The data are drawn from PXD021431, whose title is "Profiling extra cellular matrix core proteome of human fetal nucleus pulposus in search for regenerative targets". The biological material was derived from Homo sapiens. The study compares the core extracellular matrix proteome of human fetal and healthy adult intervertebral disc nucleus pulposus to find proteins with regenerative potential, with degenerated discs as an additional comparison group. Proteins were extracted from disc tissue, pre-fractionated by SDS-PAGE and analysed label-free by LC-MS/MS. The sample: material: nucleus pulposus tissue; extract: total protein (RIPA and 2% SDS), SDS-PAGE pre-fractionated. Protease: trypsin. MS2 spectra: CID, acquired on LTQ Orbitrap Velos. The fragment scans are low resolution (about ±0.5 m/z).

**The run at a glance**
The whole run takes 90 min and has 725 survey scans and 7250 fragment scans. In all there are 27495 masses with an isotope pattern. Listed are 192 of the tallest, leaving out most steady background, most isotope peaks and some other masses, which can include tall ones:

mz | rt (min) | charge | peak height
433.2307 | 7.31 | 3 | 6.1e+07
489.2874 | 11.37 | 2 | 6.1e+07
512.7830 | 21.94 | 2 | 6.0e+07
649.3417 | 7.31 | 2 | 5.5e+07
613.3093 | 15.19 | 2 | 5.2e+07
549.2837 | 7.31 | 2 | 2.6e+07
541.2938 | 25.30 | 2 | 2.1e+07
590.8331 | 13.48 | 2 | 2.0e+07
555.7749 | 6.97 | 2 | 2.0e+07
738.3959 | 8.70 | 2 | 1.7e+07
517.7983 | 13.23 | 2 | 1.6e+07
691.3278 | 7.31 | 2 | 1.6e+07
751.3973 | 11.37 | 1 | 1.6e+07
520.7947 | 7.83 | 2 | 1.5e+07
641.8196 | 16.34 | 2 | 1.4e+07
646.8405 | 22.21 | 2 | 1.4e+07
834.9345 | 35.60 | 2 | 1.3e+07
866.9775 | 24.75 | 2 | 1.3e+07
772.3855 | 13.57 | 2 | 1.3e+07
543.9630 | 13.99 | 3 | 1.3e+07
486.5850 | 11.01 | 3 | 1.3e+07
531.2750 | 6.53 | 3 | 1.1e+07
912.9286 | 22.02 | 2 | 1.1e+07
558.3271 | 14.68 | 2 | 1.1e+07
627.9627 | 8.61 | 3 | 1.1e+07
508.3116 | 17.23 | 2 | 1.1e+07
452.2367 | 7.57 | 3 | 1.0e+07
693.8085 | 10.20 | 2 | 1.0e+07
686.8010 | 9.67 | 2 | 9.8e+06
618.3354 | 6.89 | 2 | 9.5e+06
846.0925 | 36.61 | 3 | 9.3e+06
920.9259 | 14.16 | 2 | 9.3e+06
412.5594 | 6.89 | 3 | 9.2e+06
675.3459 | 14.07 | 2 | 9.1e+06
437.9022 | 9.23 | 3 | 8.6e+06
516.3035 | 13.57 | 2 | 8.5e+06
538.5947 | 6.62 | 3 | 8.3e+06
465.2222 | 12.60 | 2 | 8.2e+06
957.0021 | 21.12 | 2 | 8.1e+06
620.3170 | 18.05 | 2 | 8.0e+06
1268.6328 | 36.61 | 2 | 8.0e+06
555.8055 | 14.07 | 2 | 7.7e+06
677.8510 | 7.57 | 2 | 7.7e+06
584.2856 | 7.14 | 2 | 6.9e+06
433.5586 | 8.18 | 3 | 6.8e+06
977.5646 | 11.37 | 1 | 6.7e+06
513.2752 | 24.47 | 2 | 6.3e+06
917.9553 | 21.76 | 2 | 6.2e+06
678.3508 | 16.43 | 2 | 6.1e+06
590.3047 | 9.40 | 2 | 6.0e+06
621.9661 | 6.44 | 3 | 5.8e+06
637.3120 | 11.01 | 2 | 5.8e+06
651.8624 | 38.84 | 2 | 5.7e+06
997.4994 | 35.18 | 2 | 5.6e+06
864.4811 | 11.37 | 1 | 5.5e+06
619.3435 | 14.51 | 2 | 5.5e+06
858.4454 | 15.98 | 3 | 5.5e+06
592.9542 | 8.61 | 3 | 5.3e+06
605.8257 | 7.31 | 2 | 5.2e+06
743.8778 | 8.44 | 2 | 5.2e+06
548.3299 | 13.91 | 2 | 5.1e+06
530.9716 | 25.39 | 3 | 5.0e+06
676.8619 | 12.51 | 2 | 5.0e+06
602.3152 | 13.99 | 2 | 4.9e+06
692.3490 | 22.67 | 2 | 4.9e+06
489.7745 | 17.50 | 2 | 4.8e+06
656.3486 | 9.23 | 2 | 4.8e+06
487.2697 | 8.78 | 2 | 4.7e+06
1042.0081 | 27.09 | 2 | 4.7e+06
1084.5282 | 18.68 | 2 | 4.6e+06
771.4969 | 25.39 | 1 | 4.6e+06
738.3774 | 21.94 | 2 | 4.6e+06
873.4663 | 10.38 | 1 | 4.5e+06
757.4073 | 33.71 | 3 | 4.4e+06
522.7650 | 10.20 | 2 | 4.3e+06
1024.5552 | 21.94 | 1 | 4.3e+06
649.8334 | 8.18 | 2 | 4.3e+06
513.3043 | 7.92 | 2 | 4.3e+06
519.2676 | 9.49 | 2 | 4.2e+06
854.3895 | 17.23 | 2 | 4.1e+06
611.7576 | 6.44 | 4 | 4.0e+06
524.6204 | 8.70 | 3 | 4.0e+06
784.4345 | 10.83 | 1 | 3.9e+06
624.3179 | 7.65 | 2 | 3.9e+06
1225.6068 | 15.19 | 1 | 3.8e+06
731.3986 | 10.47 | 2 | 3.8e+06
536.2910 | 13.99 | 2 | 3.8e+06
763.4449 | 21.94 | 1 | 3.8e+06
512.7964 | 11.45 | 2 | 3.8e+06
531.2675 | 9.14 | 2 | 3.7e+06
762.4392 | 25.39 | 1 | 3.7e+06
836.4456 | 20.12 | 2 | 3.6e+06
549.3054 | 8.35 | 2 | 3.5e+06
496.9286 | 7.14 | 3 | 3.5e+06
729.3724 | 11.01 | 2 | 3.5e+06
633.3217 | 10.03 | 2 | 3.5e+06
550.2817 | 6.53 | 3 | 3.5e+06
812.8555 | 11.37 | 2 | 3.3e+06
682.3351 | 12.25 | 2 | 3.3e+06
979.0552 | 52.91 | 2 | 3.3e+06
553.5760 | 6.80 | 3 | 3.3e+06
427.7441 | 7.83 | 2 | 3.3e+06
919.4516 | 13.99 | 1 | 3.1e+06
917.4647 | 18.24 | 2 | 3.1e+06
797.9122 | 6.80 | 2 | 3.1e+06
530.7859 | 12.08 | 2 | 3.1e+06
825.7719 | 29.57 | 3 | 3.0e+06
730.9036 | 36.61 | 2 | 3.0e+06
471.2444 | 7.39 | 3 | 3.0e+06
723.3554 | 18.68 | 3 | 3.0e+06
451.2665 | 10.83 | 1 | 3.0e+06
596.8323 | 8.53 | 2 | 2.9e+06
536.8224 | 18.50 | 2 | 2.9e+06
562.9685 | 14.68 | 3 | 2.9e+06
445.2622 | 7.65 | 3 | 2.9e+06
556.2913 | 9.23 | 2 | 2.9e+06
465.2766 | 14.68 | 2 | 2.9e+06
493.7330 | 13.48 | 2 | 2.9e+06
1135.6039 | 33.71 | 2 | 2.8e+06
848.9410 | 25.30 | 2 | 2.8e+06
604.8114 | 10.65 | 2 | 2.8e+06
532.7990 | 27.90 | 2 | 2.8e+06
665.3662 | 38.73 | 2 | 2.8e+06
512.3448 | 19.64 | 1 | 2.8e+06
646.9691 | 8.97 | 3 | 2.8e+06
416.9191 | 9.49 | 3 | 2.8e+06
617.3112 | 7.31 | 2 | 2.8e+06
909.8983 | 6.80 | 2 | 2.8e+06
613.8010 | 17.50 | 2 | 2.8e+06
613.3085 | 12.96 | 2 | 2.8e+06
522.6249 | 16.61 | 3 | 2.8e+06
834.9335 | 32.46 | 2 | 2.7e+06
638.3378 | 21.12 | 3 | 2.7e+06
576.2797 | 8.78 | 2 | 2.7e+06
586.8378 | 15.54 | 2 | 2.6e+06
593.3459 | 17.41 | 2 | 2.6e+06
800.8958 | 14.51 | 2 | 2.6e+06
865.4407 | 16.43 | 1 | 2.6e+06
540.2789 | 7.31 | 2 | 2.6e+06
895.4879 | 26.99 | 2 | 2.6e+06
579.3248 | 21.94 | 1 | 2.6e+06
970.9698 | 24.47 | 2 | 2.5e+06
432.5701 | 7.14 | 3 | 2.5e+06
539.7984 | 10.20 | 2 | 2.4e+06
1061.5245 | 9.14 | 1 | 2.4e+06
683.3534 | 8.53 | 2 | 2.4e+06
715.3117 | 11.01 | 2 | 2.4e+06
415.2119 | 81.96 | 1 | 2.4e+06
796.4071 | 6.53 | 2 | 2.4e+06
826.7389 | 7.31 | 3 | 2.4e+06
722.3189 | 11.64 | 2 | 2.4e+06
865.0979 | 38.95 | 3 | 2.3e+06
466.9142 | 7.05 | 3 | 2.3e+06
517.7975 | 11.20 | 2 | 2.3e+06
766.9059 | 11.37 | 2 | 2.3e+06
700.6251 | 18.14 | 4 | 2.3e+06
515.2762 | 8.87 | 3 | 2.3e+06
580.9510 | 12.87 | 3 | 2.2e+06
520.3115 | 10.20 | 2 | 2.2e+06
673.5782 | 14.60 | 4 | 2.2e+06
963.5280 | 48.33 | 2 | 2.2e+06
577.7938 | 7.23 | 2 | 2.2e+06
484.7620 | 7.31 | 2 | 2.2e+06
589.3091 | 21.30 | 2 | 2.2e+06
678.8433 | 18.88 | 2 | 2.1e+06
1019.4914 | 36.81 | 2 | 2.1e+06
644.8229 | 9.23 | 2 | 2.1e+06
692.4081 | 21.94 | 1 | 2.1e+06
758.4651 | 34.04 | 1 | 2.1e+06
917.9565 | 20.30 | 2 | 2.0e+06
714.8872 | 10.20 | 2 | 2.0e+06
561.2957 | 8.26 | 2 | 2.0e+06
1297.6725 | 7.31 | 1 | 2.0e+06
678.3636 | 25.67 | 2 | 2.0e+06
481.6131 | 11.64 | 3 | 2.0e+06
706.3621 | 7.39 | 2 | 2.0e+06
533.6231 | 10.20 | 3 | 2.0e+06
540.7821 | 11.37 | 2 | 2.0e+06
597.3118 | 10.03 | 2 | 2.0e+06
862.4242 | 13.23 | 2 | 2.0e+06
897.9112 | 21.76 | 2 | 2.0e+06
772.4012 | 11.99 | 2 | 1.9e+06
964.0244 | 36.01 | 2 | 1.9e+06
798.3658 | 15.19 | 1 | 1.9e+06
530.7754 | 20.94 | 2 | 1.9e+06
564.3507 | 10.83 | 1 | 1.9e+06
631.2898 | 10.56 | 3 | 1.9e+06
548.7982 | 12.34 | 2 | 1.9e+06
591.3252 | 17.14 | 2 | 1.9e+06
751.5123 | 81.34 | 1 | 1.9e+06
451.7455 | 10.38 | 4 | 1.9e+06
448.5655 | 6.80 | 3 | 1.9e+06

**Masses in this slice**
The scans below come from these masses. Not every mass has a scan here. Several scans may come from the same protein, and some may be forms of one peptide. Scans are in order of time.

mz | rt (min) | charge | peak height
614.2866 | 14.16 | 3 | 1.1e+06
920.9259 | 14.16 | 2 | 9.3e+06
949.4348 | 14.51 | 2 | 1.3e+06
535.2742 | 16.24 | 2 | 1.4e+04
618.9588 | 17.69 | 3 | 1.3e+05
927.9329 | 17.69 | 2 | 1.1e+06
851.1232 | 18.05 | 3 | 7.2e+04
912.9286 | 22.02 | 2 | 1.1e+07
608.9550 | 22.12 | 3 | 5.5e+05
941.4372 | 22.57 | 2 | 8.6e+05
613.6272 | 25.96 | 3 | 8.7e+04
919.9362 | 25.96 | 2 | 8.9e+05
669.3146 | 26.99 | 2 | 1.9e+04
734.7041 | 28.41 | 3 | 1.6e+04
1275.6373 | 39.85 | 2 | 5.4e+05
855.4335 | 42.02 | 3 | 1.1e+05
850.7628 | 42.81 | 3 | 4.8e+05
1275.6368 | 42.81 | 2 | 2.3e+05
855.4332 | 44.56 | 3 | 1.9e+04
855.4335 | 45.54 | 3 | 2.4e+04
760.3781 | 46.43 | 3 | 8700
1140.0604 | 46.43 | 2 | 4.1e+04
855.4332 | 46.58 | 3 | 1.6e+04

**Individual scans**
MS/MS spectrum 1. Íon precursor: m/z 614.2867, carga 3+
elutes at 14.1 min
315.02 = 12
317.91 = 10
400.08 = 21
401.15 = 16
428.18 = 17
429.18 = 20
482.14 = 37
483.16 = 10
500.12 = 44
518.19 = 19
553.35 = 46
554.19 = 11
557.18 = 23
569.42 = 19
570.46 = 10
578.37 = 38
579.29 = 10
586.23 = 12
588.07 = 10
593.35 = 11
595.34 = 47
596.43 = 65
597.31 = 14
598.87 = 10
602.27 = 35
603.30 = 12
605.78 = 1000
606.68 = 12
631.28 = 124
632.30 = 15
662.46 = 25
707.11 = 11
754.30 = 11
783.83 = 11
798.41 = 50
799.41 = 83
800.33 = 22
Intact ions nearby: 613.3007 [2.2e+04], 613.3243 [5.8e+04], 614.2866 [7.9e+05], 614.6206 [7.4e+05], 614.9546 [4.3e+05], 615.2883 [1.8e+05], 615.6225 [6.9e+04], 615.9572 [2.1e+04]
Assignment: ISETSLPPDM[Oxidation]YEC[Propionamide]LR
Estimated confidence: highly likely, 90%
Matched peaks: y8^2 557.18, y9^2 605.78, b6 631.28, b6 iso1 632.30, y10^2 662.46

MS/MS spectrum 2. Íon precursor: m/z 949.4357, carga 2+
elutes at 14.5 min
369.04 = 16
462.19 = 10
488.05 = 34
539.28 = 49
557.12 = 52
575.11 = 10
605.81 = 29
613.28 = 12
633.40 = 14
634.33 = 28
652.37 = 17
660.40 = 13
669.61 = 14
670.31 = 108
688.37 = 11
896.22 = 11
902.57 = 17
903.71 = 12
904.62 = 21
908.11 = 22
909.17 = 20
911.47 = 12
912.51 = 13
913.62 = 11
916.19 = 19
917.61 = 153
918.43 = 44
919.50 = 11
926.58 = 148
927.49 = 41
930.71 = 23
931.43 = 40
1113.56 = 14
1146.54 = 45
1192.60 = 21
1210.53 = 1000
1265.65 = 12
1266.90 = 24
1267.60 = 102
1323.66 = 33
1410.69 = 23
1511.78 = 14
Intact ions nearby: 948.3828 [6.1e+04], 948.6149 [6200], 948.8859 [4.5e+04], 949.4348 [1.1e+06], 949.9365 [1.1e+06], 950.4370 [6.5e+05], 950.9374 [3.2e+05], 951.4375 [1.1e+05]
Assignment: [Carbamidomethyl]-ISETSLPPDM[Oxidation]YEC[Propionamide]LR
Estimated confidence: less likely, 30%
Matched peaks: b4 488.05, y9^2 605.81, b6-H2O 670.31, y9-H2O 1192.60, y9 1210.53, y10 1323.66, y11 1410.69

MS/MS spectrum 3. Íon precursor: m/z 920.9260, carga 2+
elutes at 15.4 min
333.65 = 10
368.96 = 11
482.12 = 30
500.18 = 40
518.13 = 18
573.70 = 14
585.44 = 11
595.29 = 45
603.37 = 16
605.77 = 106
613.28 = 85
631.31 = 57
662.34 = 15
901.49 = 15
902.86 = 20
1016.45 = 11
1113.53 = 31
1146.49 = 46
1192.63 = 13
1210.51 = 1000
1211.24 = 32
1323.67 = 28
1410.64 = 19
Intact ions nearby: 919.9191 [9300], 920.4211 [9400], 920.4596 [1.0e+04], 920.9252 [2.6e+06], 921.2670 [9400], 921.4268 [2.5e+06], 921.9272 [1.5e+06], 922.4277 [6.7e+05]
Assignment: ISETSLPPDM[Oxidation]YEC[Propionamide]LR
Estimated confidence: highly likely, 90%
Matched peaks: b5-H2O 500.18, y9^2 605.77, b6-H2O 613.28, b6 631.31, y6 901.49, y8 1113.53, y9 1210.51, y10 1323.67

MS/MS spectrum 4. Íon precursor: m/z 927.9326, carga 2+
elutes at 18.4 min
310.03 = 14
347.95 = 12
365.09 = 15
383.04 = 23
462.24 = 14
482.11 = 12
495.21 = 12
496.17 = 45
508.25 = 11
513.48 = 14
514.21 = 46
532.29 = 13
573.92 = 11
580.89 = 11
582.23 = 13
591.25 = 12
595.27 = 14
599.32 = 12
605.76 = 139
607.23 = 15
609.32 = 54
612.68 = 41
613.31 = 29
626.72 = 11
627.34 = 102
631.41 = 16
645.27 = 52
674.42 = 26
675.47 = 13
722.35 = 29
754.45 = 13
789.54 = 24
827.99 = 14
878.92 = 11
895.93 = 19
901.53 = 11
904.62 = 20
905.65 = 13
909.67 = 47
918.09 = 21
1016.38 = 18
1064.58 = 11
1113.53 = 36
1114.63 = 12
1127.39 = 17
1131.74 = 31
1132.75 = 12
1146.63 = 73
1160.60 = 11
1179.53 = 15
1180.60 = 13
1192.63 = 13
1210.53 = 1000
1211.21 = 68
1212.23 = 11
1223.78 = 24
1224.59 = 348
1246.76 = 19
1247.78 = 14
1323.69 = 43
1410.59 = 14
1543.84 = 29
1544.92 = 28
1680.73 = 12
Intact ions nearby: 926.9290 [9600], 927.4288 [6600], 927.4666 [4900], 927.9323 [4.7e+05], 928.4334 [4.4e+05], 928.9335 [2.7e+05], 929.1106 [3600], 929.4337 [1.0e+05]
Against scan 3, this peptide measures about 14.01 Da heavier. Shared peaks include that scan's y8, y9, y9^2 and y10. Shifted by that mass: scan 3's b6 to 645.27.
Assignment: ISE[Methyl]TSLPPDM[Oxidation]YEC[Propionamide]LR
Estimated confidence: highly likely, 85%
Matched peaks: b5-H2O 514.21, y9^2 605.76, b6-H2O 627.34, b6 645.27, y8 1113.53, y8 iso1 1114.63, y9 1210.53, y10 1323.69

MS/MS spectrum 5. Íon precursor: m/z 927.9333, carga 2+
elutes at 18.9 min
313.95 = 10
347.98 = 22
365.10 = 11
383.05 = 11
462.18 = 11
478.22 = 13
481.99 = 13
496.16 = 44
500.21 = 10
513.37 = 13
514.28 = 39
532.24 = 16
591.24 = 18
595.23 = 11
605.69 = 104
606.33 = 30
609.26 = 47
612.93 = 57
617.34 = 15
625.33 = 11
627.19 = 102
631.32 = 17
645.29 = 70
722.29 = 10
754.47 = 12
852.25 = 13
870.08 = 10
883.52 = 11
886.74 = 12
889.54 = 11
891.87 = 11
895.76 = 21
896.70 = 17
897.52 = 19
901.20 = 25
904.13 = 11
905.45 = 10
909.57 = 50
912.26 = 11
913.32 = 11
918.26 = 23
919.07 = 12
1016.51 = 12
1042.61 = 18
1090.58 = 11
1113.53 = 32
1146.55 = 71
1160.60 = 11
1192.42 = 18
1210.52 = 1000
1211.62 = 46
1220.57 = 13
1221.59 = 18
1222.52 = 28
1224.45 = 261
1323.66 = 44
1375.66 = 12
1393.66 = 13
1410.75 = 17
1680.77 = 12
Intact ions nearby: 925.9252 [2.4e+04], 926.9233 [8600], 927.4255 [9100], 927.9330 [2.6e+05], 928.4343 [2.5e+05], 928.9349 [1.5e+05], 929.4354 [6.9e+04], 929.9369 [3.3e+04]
Same precursor as scan 4. The peaks in common include that scan's b6, y8, y9, y9^2 and y10.
Assignment: ISE[Methyl]TSLPPDM[Oxidation]YEC[Propionamide]LR
Estimated confidence: highly likely, 85%
Matched peaks: b5-H2O 514.28, y9^2 605.69, b6-H2O 627.19, b6 645.29, y6 901.20, y8 1113.53, y9 1210.52, y9 iso1 1211.62, y10 1323.66

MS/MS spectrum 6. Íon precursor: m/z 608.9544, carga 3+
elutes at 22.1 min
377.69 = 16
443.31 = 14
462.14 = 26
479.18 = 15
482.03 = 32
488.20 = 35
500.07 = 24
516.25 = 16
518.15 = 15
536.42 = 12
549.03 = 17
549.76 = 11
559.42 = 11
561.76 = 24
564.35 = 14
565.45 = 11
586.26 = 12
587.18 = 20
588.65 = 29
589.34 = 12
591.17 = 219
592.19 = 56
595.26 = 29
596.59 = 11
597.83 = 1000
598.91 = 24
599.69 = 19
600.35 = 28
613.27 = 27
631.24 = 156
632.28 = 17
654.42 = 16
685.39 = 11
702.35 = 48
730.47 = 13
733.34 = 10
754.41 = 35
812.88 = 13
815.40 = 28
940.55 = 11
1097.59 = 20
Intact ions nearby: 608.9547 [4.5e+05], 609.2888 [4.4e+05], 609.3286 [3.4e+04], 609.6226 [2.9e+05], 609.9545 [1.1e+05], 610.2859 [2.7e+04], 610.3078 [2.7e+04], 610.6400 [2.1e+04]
Assignment: ISETSLPPDMYEC[Propionamide]LR
Estimated confidence: almost certain, 99%
Matched peaks: y3 462.14, b5-H2O 500.07, y9-H2O^2 588.65, y4 591.17, y4 iso1 592.19, y9^2 597.83, b6-H2O 613.27, b6 631.24, b6 iso1 632.28, y5 754.41

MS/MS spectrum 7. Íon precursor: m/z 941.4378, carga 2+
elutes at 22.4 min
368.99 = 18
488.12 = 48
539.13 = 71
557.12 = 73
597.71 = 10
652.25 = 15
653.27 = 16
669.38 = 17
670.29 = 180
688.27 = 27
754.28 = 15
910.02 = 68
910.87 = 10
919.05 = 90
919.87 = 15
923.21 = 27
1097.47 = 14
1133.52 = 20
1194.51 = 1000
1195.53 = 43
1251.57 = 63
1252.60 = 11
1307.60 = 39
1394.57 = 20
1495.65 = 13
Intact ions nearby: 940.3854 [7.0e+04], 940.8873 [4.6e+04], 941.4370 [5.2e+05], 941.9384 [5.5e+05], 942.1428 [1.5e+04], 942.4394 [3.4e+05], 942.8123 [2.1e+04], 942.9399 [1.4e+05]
Assignment: [Carbamidomethyl]-ISETSLPPDMYEC[Propionamide]LR
Estimated confidence: less likely, 30%
Matched peaks: b4 488.12, b5-H2O 557.12, b6-H2O 670.29, b6 688.27, y5 754.28, y8 1097.47, y9 1194.51, y9 iso1 1195.53, y10 1307.60, y11 1394.57, y12 1495.65

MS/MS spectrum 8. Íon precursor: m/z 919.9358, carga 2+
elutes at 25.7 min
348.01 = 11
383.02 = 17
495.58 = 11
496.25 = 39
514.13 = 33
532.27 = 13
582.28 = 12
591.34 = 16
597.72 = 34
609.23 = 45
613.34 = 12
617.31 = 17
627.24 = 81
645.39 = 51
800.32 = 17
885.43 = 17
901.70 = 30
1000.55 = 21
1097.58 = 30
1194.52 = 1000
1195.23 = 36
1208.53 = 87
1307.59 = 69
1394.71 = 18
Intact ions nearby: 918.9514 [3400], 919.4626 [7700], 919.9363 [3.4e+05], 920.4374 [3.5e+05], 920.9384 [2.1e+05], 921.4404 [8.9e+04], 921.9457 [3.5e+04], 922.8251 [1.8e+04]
Against scan 6, this peptide measures about 14.02 Da heavier. The peaks in common include scan 6's y4 and y9^2. Moved by the same mass: scan 6's b6 to 645.39.
Assignment: ISE[Methyl]TSLPPDMYEC[Propionamide]LR
Estimated confidence: highly likely, 85%
Matched peaks: b5 532.27, y4 591.34, y9^2 597.72, b6-H2O 627.24, b6 645.39, y6 885.43, y7 1000.55, y8 1097.58, y9 1194.52, y10 1307.59, y11 1394.71

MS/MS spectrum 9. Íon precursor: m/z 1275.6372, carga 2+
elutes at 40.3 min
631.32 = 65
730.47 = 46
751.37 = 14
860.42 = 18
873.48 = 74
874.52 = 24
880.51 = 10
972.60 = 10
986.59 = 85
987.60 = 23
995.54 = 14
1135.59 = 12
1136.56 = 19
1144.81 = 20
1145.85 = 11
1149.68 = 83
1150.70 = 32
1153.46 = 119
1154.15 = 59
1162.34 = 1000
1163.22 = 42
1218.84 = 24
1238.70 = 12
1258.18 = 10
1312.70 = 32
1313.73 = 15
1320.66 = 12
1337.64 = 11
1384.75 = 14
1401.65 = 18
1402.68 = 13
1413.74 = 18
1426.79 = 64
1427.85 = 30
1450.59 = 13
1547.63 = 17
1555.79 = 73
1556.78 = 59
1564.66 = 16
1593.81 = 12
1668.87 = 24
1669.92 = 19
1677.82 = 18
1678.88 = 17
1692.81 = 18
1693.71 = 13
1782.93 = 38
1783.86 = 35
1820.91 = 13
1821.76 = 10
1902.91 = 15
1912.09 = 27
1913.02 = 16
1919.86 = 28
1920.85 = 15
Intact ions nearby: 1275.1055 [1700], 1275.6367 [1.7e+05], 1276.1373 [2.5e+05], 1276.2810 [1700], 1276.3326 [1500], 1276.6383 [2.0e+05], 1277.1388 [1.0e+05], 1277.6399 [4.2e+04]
Assignment: NIPTVNENLENYYLE[Methyl]VNQLEK
Estimated confidence: highly likely, 90%
Matched peaks: y5 631.32, y6 730.47, y7 873.48, y7 iso1 874.52, y8 986.59, y8 iso1 987.60, y9 1149.68, y9 iso1 1150.70, y19-H2O^2 or y19-NH3^2 1153.46, y19^2 1162.34, y20^2 1218.84, y10 1312.70, y10 iso1 1313.73, b12 1401.65, b12 iso1 1402.68, y11 1426.79, y11 iso1 1427.85, y12 1555.79, y12 iso1 1556.78, y13 1668.87, y13 iso1 1669.92, b14 1677.82, b14 iso1 1678.88, y14 1782.93, y14 iso1 1783.86, b15 1820.91, b15 iso1 1821.76, y15 1912.09, y15 iso1 1913.02, b16 1919.86, b16 iso1 1920.85

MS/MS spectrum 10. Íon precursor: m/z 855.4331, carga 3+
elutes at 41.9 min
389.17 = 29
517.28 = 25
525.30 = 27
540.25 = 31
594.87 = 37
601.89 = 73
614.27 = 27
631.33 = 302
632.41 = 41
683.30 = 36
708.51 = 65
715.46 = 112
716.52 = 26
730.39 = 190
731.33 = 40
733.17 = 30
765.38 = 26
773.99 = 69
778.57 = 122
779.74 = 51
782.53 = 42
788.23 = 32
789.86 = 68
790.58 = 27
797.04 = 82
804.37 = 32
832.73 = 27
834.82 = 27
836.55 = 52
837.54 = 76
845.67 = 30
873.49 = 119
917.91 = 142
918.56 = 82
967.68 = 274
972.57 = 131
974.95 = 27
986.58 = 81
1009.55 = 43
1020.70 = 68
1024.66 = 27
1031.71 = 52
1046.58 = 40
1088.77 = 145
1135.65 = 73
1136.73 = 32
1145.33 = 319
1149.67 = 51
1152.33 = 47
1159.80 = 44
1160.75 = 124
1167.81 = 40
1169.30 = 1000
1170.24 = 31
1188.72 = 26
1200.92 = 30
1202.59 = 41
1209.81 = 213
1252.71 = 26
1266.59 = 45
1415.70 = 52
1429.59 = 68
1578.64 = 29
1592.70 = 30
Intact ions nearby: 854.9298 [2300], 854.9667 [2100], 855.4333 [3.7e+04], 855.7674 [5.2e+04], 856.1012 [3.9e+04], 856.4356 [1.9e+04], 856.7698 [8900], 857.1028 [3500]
Against scan 9, the neutral mass is about 14.02 Da heavier. Shared peaks include scan 9's y5, y6, y7, y8 and y9. Moved by the same mass, divided by the ion's charge: that scan's b12 to 1415.70, y19^2 to 1169.30.
Assignment: NIPTVNE[Methyl]NLENYYLE[Methyl]VNQLEK
Estimated confidence: more likely than not, 70%
Could also be: NIPTVNE[Methyl]NLE[Methyl]NYYLEVNQLEK (less likely, 20%)
Same sequence; the site is what is uncertain.
Matched peaks (first sequence): y3 389.17, y4 517.28, b5 525.30, y5 631.33, y5 iso1 632.41, b12^2 708.51, y6 730.39, y6 iso1 731.33, b7-NH3 765.38, y12^2 778.57, b7 782.53, b13^2 789.86, b14-H2O^2 837.54, y7 873.49, b15^2 917.91, b16^2 967.68, y8 986.58, b9 1009.55, y16^2 1020.70, b17^2 1024.66, b18^2 1088.77, b19^2 1145.33, y9 1149.67, y19^2 1169.30, b20^2 1209.81, b11 1252.71, b12 1415.70, b13 1578.64

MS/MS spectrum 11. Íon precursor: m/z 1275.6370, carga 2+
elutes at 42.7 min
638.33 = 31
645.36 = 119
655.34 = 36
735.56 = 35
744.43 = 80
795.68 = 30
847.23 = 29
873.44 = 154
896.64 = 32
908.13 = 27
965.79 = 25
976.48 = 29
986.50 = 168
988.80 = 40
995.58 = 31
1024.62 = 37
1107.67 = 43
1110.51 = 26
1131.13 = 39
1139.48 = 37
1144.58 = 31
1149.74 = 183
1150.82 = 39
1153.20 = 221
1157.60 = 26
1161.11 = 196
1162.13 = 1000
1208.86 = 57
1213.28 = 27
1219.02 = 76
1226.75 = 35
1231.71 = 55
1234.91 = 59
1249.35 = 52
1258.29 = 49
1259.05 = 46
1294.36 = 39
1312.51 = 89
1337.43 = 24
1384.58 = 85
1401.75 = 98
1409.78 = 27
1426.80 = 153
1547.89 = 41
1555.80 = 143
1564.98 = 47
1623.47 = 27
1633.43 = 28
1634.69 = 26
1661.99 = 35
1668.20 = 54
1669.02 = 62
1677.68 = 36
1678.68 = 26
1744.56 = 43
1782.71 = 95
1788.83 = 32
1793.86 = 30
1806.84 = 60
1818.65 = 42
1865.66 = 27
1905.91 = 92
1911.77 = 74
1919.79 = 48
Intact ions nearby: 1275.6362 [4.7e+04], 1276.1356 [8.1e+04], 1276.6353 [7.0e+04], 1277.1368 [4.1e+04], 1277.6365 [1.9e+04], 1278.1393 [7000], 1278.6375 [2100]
Same precursor as scan 9, but 2 min later. A modification may sit on another residue here, which would move the fragments between the two sites. Shared peaks include scan 9's y8, y9, y10, y11, y12, y13, y14 and y19^2.
Assignment: NIPTVNENLENYYLEVNQLE[Methyl]K
Estimated confidence: highly likely, 85%
Matched peaks: y5 645.36, y6 744.43, y7 873.44, y8 986.50, b9 995.58, b10-NH3 1107.67, y9 1149.74, y9 iso1 1150.82, y19-H2O^2 1153.20, y19^2 1162.13, y10 1312.51, b12-NH3 1384.58, b12 1401.75, y11-NH3 1409.78, y11 1426.80, y12 1555.80, y13 1669.02, b14 1677.68, b14 iso1 1678.68, y14 1782.71, b15-H2O 1788.83, b15 1806.84, b16 1905.91

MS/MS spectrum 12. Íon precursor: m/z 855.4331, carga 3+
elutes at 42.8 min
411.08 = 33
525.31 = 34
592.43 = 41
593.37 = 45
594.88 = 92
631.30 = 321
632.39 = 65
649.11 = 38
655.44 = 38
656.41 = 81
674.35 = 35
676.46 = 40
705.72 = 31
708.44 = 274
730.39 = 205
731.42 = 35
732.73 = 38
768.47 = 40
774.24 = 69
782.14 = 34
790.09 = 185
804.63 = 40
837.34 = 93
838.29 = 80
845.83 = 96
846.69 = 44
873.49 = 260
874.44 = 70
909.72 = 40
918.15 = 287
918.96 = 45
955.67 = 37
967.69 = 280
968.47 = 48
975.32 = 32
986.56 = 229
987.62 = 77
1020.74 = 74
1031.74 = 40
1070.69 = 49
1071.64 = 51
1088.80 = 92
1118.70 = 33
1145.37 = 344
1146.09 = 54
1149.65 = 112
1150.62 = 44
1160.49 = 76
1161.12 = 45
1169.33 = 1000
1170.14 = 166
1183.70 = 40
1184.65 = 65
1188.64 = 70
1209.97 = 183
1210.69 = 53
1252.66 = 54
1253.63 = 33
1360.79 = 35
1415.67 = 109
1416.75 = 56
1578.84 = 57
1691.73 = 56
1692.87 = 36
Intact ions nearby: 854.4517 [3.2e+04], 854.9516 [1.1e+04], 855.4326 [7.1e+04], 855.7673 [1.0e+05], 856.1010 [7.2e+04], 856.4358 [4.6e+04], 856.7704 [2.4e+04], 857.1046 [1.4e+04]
Assignment: NIPTVNENLE[Methyl]NYYLE[Methyl]VNQLEK
Estimated confidence: less likely, 25%
Could also be: NIPTVNE[Methyl]NLENYYLE[Methyl]VNQLEK (less likely, 10%)
Same sequence; the site is what is uncertain.
Matched peaks (first sequence): b5 525.31, y5 631.30, y5 iso1 632.39, b12^2 708.44, y6 730.39, y6 iso1 731.42, b7 768.47, b13^2 790.09, b14-H2O^2 837.34, y7 873.49, y7 iso1 874.44, b15^2 918.15, b16^2 967.69, y8 986.56, y8 iso1 987.62, y16^2 1020.74, b18^2 1088.80, b19^2 1145.37, y9 1149.65, y9 iso1 1150.62, y19^2 1169.33, b20^2 1209.97, b11 1252.66, b11 iso1 1253.63, b12 1415.67, b12 iso1 1416.75, b13 1578.84, b14 1691.73, b14 iso1 1692.87

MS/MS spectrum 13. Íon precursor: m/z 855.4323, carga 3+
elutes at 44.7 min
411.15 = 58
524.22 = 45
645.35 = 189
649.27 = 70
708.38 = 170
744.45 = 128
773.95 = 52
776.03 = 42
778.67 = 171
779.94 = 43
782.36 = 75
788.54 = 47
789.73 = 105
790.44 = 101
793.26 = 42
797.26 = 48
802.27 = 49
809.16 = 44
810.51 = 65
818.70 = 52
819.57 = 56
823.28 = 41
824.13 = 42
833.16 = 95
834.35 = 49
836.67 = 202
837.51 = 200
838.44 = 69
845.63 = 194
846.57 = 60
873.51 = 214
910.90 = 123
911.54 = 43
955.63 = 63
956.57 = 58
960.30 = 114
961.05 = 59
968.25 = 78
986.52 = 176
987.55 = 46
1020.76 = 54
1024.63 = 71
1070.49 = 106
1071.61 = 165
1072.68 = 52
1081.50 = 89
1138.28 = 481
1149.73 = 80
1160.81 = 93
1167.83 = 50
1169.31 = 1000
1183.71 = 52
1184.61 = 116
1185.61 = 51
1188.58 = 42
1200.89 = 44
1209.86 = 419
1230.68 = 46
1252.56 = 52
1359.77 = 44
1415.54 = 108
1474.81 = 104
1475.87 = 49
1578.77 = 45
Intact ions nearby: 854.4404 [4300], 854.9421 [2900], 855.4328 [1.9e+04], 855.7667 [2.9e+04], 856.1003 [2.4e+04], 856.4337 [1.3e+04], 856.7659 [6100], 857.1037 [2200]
Relative to scan 9, the neutral mass is about 14.02 Da heavier. The peaks in common include scan 9's y7, y8 and y9. Moved by the same mass, divided by the ion's charge: that scan's b12 to 1415.54, y5 to 645.35, y6 to 744.45, y19^2 to 1169.31.
Assignment: NIPTVNE[Methyl]NLENYYLEVNQLE[Methyl]K
Estimated confidence: more likely than not, 70%
Could also be: NIPTVNENLE[Methyl]NYYLEVNQLE[Methyl]K (less likely, 5%)
Same sequence; the site is what is uncertain.
Matched peaks (first sequence): y5 645.35, b12^2 708.38, y6 744.45, y12^2 778.67, b7 782.36, b13^2 789.73, y7 873.51, b15^2 910.90, b16^2 960.30, y8 986.52, y8 iso1 987.55, y16^2 1020.76, y17^2 1070.49, b18^2 1081.50, b19^2 1138.28, y9 1149.73, y19^2 1169.31, b20^2 1209.86, b11 1252.56, b12 1415.54, b13 1578.77

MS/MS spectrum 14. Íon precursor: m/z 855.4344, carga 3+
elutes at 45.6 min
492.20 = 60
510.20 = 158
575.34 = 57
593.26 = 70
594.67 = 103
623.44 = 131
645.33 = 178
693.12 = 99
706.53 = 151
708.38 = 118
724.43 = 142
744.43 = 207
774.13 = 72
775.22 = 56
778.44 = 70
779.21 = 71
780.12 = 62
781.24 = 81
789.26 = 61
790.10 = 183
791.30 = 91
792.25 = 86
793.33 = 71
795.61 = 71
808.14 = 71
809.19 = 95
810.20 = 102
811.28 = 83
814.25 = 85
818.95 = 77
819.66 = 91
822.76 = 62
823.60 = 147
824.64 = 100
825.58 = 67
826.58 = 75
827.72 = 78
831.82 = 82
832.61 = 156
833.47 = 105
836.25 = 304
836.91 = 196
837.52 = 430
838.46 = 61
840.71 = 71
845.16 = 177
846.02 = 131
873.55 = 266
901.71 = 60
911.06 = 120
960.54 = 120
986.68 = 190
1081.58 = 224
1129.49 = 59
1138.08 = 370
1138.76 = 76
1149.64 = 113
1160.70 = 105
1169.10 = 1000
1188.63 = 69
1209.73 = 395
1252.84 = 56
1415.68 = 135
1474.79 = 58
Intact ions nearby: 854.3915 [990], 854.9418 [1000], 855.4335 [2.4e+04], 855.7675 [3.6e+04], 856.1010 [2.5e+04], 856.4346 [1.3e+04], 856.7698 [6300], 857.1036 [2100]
Assignment: NIPTVNE[Methyl]NLENYYLEVNQLE[Methyl]K
Estimated confidence: less likely, 25%
Could also be: NIPTVNENLE[Methyl]NYYLEVNQLE[Methyl]K (less likely, 10%)
Same sequence; the site is what is uncertain.
Matched peaks (first sequence): y9^2 575.34, y5 645.33, b12^2 708.38, y6 744.43, y12^2 778.44, b13^2 790.10, b14-H2O^2 837.52, y7 873.55, b15^2 911.06, b16^2 960.54, y8 986.68, b18^2 1081.58, b19^2 1138.08, y9 1149.64, y19^2 1169.10, b20^2 1209.73, b12 1415.68

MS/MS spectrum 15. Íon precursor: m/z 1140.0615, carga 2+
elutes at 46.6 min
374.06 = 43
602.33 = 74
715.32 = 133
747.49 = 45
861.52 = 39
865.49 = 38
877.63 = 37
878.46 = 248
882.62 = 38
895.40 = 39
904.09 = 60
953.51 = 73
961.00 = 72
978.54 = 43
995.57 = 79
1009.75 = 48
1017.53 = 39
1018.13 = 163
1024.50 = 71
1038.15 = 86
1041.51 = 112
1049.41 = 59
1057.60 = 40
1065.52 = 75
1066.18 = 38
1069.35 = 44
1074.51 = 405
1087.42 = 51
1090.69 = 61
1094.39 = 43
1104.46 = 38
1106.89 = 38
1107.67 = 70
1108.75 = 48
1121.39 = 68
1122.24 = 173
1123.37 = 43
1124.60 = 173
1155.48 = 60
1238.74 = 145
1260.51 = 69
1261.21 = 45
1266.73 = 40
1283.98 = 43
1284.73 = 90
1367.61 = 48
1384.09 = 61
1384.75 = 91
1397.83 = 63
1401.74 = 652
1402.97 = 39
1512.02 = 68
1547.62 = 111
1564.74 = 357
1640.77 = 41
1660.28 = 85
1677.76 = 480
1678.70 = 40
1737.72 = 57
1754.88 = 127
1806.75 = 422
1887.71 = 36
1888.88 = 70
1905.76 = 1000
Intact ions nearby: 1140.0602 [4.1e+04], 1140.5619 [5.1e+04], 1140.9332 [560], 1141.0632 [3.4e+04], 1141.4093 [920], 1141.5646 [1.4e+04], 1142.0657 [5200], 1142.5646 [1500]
Compared with scan 11, the neutral mass is about 271.15 Da lighter. Shared peaks include scan 11's b9, b12, b14, b15 and b16. Moved by the same mass: scan 11's y5 to 374.06 (y3 here), y7 to 602.33 (y5 here), y8 to 715.32 (y6 here), y9 to 878.46 (y7 here), y10 to 1041.51 (y8 here).
Assignment: NIPTVNENLENYYLEVNQL
Estimated confidence: almost certain, 99%
Matched peaks: y3 374.06, y5 602.33, y6 715.32, y7-NH3 861.52, b8-NH3 865.49, y7 878.46, b8 882.62, b9-NH3 978.54, b9 995.57, y8-NH3 1024.50, y8 1041.51, b10-NH3 1107.67, b10-NH3 iso1 1108.75, b10 1124.60, y9 1155.48, b11 1238.74, y10-H2O 1266.73, y10 1284.73, b12-NH3 1384.75, y11 1397.83, b12 1401.74, b13-NH3 1547.62, b13 1564.74, y13 1640.77, b14 1677.76, b14 iso1 1678.70, y14-NH3 1737.72, y14 1754.88, b15 1806.75, b16-NH3 1888.88, b16 1905.76

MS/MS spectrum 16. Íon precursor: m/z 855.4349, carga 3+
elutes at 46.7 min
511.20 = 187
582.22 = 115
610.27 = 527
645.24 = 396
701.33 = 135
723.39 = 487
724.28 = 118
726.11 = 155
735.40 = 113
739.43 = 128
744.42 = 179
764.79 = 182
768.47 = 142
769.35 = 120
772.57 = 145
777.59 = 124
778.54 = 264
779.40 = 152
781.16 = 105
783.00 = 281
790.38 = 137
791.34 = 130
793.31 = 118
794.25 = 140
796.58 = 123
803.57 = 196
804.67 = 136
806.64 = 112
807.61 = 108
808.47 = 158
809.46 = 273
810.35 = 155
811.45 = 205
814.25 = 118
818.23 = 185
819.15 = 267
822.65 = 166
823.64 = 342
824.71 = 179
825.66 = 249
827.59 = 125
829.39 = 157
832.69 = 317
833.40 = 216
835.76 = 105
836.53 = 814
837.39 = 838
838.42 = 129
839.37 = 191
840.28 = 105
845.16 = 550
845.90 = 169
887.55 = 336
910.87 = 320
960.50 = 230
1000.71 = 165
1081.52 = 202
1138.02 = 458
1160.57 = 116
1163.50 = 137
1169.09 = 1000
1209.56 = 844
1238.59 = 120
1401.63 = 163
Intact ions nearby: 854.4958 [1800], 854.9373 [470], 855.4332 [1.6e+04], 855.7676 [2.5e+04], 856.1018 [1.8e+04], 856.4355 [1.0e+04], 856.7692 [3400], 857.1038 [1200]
Assignment: NIPTVNENLENYYLE[Methyl]VNQLE[Methyl]K
Estimated confidence: about even, 40%
Matched peaks: y5 645.24, b12^2 701.33, y6 744.42, b7 768.47, b13^2 783.00, b14^2 839.37, y7 887.55, b15^2 910.87, b16^2 960.50, y8 1000.71, b18^2 1081.52, b19^2 1138.02, y9 1163.50, y19^2 1169.09, b20^2 1209.56, b11 1238.59, b12 1401.63

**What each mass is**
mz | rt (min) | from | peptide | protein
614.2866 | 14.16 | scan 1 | ISETSLPPDM[Oxidation]YEC[Propionamide]LR | LUM
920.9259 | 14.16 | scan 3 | ISETSLPPDM[Oxidation]YEC[Propionamide]LR | LUM
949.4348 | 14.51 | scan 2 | [Carbamidomethyl]-ISETSLPPDM[Oxidation]YEC[Propionamide]LR (only a guess) | LUM, if the peptide is right
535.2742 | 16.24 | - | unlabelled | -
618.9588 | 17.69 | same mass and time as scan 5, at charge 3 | ISE[Methyl]TSLPPDM[Oxidation]YEC[Propionamide]LR | LUM
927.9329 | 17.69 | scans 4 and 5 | ISE[Methyl]TSLPPDM[Oxidation]YEC[Propionamide]LR | LUM
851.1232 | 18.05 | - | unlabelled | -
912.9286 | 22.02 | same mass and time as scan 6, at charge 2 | ISETSLPPDMYEC[Propionamide]LR | LUM
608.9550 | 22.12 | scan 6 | ISETSLPPDMYEC[Propionamide]LR | LUM
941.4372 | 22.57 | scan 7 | [Carbamidomethyl]-ISETSLPPDMYEC[Propionamide]LR (only a guess) | LUM, if the peptide is right
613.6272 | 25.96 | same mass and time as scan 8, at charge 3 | ISE[Methyl]TSLPPDMYEC[Propionamide]LR | LUM
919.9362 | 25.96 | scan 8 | ISE[Methyl]TSLPPDMYEC[Propionamide]LR | LUM
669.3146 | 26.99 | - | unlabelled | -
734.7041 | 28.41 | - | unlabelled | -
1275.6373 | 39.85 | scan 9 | NIPTVNENLENYYLE[Methyl]VNQLEK | LUM
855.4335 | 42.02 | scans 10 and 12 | NIPTVNE[Methyl]NLENYYLE[Methyl]VNQLEK (site uncertain) | LUM
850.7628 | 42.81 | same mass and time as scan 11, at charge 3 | NIPTVNENLENYYLEVNQLE[Methyl]K | LUM
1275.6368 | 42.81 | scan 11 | NIPTVNENLENYYLEVNQLE[Methyl]K | LUM
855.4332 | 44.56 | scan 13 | NIPTVNE[Methyl]NLENYYLEVNQLE[Methyl]K (uncertain) | LUM, if the peptide is right
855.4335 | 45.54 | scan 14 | NIPTVNE[Methyl]NLENYYLEVNQLE[Methyl]K (only a guess) | LUM, if the peptide is right
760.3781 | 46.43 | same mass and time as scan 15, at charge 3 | NIPTVNENLENYYLEVNQL | LUM
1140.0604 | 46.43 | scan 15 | NIPTVNENLENYYLEVNQL | LUM
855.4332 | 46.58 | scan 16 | NIPTVNENLENYYLE[Methyl]VNQLE[Methyl]K (only a guess) | LUM, if the peptide is right

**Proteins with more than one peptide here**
- Scans 1, 3, 4, 5, 6, 8, 9, 10, 11 and 15: 3 peptides of Lumican (LUM, P51884). These scans cover residues 268-288 and 316-330 of its 338 residues. Scans 2, 7, 12, 13, 14 and 16 may belong here too.